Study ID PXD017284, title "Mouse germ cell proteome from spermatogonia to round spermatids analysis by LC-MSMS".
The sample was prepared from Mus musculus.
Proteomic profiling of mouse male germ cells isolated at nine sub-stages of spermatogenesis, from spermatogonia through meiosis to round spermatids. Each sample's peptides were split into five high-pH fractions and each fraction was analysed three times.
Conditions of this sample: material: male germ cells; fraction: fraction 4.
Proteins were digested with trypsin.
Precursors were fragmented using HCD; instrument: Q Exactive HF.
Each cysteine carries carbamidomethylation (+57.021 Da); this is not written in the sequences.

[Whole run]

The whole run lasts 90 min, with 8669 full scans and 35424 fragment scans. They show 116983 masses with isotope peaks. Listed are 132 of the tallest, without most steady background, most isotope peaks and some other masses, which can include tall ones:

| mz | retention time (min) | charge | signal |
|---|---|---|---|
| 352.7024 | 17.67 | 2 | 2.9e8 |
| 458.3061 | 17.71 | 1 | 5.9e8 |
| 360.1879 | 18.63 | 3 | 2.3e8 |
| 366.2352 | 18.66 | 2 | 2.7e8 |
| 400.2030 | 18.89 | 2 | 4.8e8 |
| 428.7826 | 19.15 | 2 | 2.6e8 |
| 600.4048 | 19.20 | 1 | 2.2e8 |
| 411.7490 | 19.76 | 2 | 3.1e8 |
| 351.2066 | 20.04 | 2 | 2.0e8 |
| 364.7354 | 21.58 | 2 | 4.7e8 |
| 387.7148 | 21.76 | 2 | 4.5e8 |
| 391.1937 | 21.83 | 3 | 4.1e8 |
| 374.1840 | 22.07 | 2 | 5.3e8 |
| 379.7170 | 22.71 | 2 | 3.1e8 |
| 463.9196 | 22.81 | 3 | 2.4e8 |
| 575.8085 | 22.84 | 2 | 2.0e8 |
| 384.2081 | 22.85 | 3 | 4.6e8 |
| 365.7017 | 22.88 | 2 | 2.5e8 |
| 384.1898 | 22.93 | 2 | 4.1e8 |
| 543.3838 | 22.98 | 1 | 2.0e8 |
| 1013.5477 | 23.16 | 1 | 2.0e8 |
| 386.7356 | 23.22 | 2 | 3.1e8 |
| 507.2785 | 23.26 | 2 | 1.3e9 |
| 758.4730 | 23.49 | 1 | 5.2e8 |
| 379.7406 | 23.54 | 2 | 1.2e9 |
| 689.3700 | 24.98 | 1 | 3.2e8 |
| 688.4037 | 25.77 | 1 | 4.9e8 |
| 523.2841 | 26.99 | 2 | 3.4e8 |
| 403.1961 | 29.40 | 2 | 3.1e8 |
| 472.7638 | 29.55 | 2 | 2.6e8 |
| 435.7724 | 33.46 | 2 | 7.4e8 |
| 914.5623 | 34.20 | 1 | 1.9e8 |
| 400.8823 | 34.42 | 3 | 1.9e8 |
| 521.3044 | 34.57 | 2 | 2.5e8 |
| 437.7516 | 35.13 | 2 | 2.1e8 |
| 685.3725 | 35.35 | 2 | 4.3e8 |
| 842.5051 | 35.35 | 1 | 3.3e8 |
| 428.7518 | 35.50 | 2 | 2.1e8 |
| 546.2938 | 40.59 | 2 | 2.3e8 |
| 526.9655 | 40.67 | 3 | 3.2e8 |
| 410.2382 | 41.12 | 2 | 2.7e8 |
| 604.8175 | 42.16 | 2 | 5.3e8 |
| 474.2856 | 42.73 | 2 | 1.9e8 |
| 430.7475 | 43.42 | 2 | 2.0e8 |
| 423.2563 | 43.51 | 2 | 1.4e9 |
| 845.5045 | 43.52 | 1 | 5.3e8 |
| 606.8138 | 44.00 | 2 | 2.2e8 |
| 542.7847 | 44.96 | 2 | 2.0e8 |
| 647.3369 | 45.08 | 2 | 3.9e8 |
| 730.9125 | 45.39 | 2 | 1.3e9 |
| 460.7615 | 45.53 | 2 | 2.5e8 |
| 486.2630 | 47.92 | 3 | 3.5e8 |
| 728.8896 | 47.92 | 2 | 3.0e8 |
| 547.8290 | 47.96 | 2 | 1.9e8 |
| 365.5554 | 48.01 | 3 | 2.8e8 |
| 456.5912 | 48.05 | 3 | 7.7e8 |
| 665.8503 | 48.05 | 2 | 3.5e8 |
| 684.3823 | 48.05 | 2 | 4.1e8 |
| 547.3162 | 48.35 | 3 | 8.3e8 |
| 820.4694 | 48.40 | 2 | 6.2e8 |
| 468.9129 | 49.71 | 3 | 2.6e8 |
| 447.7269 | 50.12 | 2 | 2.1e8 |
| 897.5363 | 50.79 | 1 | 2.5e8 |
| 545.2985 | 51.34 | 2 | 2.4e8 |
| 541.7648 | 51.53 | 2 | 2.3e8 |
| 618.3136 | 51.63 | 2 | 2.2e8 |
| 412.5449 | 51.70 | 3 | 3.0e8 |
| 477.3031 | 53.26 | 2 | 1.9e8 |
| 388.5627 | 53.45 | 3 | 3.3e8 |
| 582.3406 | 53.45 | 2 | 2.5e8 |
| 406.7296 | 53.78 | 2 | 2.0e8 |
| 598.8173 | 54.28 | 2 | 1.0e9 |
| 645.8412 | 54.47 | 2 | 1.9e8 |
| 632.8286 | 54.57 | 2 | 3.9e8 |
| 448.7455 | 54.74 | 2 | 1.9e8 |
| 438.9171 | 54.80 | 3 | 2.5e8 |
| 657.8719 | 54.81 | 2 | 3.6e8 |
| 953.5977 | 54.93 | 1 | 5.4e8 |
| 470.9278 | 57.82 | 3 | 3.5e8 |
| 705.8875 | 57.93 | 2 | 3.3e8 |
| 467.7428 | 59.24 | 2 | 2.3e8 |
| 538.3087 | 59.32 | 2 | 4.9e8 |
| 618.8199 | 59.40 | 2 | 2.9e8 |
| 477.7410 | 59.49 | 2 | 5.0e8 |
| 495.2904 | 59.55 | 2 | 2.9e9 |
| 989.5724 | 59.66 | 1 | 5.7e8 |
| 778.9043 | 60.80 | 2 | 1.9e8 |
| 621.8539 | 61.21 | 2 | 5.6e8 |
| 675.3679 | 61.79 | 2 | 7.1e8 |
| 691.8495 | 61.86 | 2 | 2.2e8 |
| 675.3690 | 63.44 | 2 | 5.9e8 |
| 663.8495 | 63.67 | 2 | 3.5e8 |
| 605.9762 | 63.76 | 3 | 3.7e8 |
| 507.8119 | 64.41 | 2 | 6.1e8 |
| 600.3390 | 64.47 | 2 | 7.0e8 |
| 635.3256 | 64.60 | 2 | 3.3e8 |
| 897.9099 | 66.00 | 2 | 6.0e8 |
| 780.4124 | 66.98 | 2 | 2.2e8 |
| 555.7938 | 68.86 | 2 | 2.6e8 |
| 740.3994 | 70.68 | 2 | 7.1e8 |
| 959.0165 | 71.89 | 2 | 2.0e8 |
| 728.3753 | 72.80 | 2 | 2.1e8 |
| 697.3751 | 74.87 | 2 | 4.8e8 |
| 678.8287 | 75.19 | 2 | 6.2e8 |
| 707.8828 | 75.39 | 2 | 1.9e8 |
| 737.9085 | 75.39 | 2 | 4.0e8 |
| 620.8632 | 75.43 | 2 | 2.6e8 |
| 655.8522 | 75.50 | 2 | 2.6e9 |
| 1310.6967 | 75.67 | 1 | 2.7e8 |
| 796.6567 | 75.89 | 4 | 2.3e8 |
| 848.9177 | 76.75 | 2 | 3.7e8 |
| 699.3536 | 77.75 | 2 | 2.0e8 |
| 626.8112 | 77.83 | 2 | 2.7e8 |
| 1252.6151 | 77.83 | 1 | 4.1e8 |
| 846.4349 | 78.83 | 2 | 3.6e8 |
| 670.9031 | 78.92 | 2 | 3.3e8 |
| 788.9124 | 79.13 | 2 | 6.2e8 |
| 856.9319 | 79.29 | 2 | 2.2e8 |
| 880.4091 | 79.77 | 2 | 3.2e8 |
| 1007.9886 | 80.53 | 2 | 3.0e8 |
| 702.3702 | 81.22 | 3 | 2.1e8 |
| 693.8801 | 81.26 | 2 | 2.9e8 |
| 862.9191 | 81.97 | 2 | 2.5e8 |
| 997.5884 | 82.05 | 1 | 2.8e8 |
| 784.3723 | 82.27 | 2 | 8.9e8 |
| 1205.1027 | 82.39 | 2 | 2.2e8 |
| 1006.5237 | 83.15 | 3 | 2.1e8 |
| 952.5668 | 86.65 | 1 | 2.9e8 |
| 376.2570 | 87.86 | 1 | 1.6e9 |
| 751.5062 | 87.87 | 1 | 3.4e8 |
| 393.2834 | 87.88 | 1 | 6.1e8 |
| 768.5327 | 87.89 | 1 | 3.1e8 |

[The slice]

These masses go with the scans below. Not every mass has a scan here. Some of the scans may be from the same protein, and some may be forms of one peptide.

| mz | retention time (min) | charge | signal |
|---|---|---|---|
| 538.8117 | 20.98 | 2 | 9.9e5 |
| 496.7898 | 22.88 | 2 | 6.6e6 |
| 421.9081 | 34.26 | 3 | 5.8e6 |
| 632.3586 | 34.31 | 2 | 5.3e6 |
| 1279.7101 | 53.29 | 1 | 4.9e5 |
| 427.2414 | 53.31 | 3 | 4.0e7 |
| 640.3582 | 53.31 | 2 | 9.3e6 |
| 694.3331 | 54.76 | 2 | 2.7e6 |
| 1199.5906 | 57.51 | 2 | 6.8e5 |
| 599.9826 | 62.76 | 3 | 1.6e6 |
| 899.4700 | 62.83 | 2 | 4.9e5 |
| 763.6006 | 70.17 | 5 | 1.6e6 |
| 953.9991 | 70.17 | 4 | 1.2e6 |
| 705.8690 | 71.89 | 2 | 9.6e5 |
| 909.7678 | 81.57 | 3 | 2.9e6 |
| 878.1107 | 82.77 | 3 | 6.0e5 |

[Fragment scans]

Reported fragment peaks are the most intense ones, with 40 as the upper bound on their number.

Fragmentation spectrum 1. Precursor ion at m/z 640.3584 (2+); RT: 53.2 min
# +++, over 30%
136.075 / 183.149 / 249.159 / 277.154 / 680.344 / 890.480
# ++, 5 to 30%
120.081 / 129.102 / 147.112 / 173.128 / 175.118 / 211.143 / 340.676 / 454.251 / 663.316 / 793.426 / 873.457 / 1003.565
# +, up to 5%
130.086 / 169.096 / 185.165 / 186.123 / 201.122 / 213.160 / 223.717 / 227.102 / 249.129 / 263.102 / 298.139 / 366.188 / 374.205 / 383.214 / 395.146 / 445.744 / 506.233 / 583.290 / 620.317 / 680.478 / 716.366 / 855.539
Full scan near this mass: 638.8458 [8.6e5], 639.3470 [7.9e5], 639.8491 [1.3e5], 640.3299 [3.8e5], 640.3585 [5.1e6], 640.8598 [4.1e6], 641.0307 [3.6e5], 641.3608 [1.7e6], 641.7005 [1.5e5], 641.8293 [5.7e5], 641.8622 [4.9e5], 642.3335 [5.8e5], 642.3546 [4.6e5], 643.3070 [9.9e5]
Call: IYIPLPEAHAR (99%)
Protein: Vacuolar protein sorting-associated protein 4B (Vps4b, P46467)
Peak labels:
Y immonium 136.075
y1 175.118
internal IP-CO 183.149
internal IP 211.143
internal PE 227.102
a2 249.159
b2 277.154
internal PEA 298.139
y6²⁺ 340.676
y3-NH3 366.188
internal YIP 374.205
y3 383.214
y8²⁺ 445.744
y4 454.251
internal PEAHA 506.233
y5 583.290
y6-NH3 663.316
y6 680.344
y7 793.426
y8-NH3 873.457
y8 890.480
y9 1003.565

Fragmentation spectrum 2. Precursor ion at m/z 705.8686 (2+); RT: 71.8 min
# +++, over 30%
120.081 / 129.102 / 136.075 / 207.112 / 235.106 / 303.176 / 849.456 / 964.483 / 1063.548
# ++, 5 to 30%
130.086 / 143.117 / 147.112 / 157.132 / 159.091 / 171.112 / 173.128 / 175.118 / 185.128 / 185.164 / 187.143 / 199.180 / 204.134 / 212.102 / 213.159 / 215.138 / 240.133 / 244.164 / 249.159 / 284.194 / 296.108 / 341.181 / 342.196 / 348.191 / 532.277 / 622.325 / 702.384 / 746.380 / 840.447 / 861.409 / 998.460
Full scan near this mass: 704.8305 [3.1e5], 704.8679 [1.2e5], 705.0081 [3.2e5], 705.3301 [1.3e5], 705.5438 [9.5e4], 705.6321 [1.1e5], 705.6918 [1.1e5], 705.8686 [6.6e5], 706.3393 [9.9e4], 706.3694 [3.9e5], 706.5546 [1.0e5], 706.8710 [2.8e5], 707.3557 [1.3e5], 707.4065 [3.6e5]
Call: YALVDFGLAQGTR (99%)
Protein: Cell division cycle 7-related protein kinase (Cdc7, Q9Z0H0)
Peak labels:
F immonium 120.081
Y immonium 136.075
internal GL-CO 143.117
internal AL-CO 157.132
internal GL 171.112
y1 175.118
internal AL 185.128
internal LV-CO 185.164
a2 207.112
internal LV 213.159
b2 235.106
internal ALV 284.194
b3 348.191
y5 532.277
y7 702.384
y8 849.456
y9 964.483
y10 1063.548

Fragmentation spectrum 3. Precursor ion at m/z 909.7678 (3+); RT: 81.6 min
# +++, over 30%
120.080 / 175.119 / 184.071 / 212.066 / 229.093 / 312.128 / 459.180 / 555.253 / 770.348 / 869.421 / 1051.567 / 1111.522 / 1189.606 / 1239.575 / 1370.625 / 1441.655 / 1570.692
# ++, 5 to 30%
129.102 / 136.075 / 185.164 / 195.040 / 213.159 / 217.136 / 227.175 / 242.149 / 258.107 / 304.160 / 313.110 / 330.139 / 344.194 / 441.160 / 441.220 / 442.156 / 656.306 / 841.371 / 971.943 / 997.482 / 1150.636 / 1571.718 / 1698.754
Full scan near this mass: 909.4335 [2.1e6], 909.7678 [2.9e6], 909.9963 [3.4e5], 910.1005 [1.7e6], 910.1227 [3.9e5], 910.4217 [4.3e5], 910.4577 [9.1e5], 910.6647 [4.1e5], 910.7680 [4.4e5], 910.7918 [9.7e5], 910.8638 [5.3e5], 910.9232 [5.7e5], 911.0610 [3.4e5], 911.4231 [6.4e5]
Call: NNTEILVMLQEAMQNQVNTNHER picked at isotope +1 (99%)
Protein: GA-binding protein subunit beta-2 (Gabpb2, P81069)
Peak labels:
y1 175.119
internal LV-CO 185.164
b2-NH3 212.066
internal LV 213.159
internal IL 227.175
b2 229.093
internal LQ 242.149
internal QE 258.107
y2 304.160
b3-H2O 312.128
b3-NH3 313.110
b3 330.139
y3 441.220
b4-NH3 442.156
b4 459.180
y4 555.253
y5 656.306
y6 770.348
y14-NH3²⁺ 841.371
y7 869.421
y16²⁺ 971.943
y8 997.482
y9 1111.522
y10 1239.575
y11 1370.625
y12 1441.655
y13 1570.692
y14 1698.754

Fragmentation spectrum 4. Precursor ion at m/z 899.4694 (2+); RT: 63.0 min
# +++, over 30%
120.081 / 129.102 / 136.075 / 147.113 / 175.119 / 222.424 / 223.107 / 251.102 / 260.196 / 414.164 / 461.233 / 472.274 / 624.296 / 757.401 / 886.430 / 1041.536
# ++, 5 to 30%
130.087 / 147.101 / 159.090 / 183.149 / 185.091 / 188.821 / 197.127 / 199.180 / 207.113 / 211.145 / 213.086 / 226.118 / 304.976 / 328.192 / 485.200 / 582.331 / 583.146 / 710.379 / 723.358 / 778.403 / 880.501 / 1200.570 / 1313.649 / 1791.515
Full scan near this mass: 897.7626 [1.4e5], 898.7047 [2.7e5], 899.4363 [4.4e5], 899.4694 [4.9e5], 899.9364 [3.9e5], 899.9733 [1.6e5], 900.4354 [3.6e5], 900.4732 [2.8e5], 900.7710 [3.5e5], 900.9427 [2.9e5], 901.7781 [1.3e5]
Call: KGAAGPLDMSLPSTPDIK (90%)
Protein: Cyclic AMP-dependent transcription factor ATF-7 (Atf7, Q3TZR9)
Peak labels:
y1-H2O 129.102
y1-NH3 130.087
y1 147.113
internal AGP 226.118
y2 260.196
b4 328.192
y4 472.274
b8 710.379
y7 757.401
b11 1041.536
Probably mixed in: SYYAINTVYVYGQEK (2+), giving b2 251.102, b3 414.164, y4 461.233, b4 485.200, y5 624.296, y6 723.358, y7 886.430

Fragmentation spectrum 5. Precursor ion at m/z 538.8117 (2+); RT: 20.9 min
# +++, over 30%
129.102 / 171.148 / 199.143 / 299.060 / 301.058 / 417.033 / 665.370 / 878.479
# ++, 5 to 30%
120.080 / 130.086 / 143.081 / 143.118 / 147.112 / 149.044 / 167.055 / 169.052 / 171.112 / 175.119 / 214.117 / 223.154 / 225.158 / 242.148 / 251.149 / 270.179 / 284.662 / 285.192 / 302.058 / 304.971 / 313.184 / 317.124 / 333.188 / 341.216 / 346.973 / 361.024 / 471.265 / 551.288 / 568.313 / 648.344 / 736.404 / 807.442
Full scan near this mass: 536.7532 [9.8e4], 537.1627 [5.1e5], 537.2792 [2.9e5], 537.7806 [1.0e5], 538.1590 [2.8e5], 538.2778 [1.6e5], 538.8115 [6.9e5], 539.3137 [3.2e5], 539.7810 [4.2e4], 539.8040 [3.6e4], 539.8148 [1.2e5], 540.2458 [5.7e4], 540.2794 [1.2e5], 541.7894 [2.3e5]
Call: VVAAAPPPGAAR (99%)
Protein: Coiled-coil domain containing 9 (Ccdc9, D3YW42)
Peak labels:
internal AA 143.081
internal VA-CO 143.118
internal VA 171.112
a2 171.148
y1 175.119
b2 199.143
internal AAA 214.117
internal VAA 242.148
b3 270.179
y6²⁺ 284.662
internal VAAA 313.184
y7²⁺ 333.188
b4 341.216
y5 471.265
y6-NH3 551.288
y6 568.313
y7-NH3 648.344
y7 665.370
y8 736.404
y9 807.442
y10 878.479

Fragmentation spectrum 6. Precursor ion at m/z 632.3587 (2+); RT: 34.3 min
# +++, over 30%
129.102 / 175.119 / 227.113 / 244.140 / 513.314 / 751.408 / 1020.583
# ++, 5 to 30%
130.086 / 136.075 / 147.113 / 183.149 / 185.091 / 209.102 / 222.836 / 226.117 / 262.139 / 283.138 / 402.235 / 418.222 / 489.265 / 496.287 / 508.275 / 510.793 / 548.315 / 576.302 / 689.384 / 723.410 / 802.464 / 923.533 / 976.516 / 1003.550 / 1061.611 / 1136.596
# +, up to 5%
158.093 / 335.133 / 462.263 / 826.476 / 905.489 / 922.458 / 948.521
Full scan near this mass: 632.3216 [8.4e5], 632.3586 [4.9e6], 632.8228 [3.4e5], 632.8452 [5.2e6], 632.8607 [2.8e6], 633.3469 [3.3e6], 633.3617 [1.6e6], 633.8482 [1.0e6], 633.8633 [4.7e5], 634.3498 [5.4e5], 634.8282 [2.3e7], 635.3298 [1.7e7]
Call: SRPPALEPGALR (99%)
Protein: GATA-type zinc finger protein 1 (Zglp1, Q1WG82)
Peak labels:
y1-NH3 158.093
y1 175.119
internal PGA 226.117
b2-NH3 227.113
b2 244.140
y9²⁺ 462.263
y5-NH3 496.287
internal PPALE 508.275
y10²⁺ 510.793
y5 513.314
a7 723.410
b7 751.408
y8 826.476
b9 905.489
y9 923.533
a10 948.521
b10 976.516
y10-NH3 1003.550
y10 1020.583
Probably mixed in: KGNYILSAGVDK (2+), giving y1 147.113, y2 262.139, y5 489.265, y6 576.302, y7 689.384, y8 802.464, y11 1136.596

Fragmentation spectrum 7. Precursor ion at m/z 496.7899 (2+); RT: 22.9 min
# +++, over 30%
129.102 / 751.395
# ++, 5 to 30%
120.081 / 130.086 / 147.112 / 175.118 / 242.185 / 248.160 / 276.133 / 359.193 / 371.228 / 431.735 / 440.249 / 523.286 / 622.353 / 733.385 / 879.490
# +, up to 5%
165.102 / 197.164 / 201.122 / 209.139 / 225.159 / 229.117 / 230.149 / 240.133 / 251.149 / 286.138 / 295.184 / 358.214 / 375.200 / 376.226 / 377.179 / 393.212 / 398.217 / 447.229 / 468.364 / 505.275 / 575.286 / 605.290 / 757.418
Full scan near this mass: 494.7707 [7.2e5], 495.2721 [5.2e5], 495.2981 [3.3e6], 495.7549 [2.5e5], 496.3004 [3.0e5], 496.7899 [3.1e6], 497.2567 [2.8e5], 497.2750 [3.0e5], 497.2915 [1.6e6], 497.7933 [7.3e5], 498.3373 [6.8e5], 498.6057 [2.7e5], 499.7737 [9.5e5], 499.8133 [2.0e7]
Call: LKEVFQTK (99%)
Protein: Mitotic spindle assembly checkpoint protein MAD1 (Mad1l1, Q9WTX8)
Peak labels:
F immonium 120.081
y1-H2O 129.102
y1-NH3 130.086
y1 147.112
internal EV-CO 201.122
b2-NH3 225.159
internal EV 229.117
y2-H2O 230.149
b2 242.185
y2 248.160
internal FQ 276.133
y3-NH3 359.193
b3 371.228
internal VFQ 375.200
internal FQT 377.179
y7-NH3²⁺ 431.735
y7²⁺ 440.249
y4-H2O 505.275
y4 523.286
y5 622.353
y6-H2O 733.385
y6 751.395
y7 879.490

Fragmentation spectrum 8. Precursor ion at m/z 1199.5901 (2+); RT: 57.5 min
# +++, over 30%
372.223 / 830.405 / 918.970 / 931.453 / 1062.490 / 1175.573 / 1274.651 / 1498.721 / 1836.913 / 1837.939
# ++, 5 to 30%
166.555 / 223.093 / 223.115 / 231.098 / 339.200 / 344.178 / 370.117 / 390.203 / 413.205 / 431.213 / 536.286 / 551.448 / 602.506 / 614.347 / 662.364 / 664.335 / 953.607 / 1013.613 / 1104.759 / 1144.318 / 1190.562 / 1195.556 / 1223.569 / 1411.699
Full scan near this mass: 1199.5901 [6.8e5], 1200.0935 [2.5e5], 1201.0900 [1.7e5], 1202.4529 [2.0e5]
Call: TELSMPIQSHVIMTPQSQSAGR (99%)
Protein: Cyclic AMP-dependent transcription factor ATF-7 (Atf7, Q3TZR9)
Peak labels:
b2 231.098
internal PIQ 339.200
b3 344.178
y4 390.203
b4-H2O 413.205
b4 431.213
y8 830.405
y17²⁺ 918.970
y9 931.453
y10 1062.490
y11 1175.573
precursor-H2O²⁺ 1190.562
y12 1274.651
y13 1411.699
y14 1498.721
y17 1836.913

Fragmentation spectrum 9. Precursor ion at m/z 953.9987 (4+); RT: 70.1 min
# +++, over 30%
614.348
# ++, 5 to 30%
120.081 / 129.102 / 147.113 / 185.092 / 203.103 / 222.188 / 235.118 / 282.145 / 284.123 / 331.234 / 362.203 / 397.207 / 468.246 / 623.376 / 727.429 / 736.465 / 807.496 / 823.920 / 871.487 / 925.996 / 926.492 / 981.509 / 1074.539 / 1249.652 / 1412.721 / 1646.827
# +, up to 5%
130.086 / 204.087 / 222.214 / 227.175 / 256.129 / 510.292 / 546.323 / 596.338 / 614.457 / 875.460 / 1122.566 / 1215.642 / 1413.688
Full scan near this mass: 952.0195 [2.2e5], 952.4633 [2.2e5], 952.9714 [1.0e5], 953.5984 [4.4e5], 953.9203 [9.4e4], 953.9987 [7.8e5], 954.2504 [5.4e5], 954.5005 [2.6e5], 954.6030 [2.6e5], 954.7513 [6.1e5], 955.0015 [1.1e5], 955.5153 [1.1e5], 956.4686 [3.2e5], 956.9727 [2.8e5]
Call: TTIPHALLTWRPTSGEAEPPSPSAVSEKPLDAISQK picked at isotope +1 (60%)
Protein: Brefeldin A-inhibited guanine nucleotide-exchange protein 1 (Arfgef1, G3X9K3), if the peptide is right
Peak labels:
y1-H2O 129.102
y1-NH3 130.086
y1 147.113
b2-H2O 185.092
b2 203.103
internal PSA 256.129
internal PPS 282.145
y3 362.203
internal PLDA 397.207
internal PLDAI 510.292
y5 546.323
y8 871.487
y18²⁺ 925.996
y18²⁺ isotope 926.492
b18²⁺ 981.509

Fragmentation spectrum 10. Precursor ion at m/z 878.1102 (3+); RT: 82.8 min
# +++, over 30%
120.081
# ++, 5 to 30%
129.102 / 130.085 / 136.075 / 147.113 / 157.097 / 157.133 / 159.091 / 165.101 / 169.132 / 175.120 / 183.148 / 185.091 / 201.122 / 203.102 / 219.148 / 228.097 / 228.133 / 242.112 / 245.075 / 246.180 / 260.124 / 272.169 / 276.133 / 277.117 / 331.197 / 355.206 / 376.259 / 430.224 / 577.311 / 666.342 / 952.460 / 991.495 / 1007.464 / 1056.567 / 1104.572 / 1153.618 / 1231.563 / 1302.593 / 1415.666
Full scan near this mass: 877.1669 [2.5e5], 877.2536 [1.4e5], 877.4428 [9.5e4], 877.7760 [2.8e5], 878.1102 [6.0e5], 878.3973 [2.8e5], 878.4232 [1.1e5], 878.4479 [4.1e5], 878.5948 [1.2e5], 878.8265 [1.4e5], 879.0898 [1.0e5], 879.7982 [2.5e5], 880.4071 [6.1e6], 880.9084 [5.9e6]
Call: TTGVAISVLSTWLASHPEDFGSEVK picked at isotope +1 (90%)
Protein: Ral guanine nucleotide dissociation stimulator-like 2 (Rgl2, Q61193)
Peak labels:
F immonium 120.081
y1-H2O 129.102
y1-NH3 130.085
y1 147.113
internal GV 157.097
W immonium 159.091
b2-H2O 185.091
internal IS 201.122
b2 203.102
internal GVA 228.133
b3-H2O 242.112
internal ED 245.075
y2 246.180
b3 260.124
b5 430.224
y6 666.342
y9 1007.464
y11 1231.563
y12 1302.593
y13 1415.666

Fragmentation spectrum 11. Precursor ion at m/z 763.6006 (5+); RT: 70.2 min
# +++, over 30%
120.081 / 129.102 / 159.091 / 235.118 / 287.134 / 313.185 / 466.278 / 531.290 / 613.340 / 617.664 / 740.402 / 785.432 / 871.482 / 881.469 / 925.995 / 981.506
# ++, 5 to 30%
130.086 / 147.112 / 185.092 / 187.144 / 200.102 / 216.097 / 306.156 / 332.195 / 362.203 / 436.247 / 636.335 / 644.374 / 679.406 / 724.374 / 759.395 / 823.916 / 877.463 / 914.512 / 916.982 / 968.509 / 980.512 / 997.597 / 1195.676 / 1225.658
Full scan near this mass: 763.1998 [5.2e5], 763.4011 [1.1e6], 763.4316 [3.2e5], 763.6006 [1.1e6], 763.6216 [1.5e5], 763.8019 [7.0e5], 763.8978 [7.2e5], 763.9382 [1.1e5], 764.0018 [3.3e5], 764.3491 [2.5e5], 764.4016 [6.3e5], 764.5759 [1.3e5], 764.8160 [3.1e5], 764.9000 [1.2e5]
Call: TTIPHALLTWRPTSGEAEPPSPSAVSEKPLDAISQK picked at isotope +2 (60%)
Protein: Brefeldin A-inhibited guanine nucleotide-exchange protein 1 (Arfgef1, G3X9K3), if the peptide is right
Peak labels:
y1-H2O 129.102
y1-NH3 130.086
y1 147.112
W immonium 159.091
b2-H2O 185.092
internal PHA 306.156
y3 362.203
y8²⁺ 436.247
y18³⁺ 617.664
y15²⁺ 785.432
y8 871.482
y17²⁺ 877.463
b16²⁺ 881.469
b17²⁺ 916.982
y18²⁺ 925.995
b18²⁺ 981.506

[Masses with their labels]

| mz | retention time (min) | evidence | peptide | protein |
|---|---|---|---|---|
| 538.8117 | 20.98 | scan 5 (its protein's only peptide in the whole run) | VVAAAPPPGAAR | Ccdc9 (rests on one peptide) |
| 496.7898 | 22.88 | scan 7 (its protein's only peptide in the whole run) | LKEVFQTK | Mad1l1 (rests on one peptide) |
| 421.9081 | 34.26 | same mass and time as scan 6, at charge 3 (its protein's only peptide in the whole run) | SRPPALEPGALR | Zglp1 (rests on one peptide) |
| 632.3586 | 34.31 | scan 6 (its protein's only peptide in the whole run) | SRPPALEPGALR | Zglp1 (rests on one peptide) |
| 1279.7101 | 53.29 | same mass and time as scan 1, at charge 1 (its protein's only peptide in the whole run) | IYIPLPEAHAR | Vps4b (rests on one peptide) |
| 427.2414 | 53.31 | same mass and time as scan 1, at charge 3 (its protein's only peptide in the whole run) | IYIPLPEAHAR | Vps4b (rests on one peptide) |
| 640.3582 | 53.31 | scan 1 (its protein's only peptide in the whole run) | IYIPLPEAHAR | Vps4b (rests on one peptide) |
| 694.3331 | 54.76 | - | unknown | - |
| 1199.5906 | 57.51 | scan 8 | TELSMPIQSHVIMTPQSQSAGR | Atf7 |
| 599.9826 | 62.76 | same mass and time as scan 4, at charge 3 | KGAAGPLDMSLPSTPDIK | Atf7 |
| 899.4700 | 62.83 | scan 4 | KGAAGPLDMSLPSTPDIK | Atf7 |
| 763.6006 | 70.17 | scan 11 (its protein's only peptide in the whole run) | TTIPHALLTWRPTSGEAEPPSPSAVSEKPLDAISQK picked at isotope +2 (uncertain) | Arfgef1, if the peptide is right (rests on one peptide) |
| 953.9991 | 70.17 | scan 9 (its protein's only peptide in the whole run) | TTIPHALLTWRPTSGEAEPPSPSAVSEKPLDAISQK picked at isotope +1 (uncertain) | Arfgef1, if the peptide is right (rests on one peptide) |
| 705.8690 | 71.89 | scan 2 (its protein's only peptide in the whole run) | YALVDFGLAQGTR | Cdc7 (rests on one peptide) |
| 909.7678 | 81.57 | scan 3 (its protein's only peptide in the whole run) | NNTEILVMLQEAMQNQVNTNHER picked at isotope +1 | Gabpb2 (rests on one peptide) |
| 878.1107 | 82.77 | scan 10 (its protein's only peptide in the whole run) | TTGVAISVLSTWLASHPEDFGSEVK picked at isotope +1 | Rgl2 (rests on one peptide) |

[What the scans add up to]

- Scans 4 and 8: 2 peptides of Cyclic AMP-dependent transcription factor ATF-7 (Atf7, Q3TZR9). These scans cover residues 88-105 and 462-483 of its 483 residues.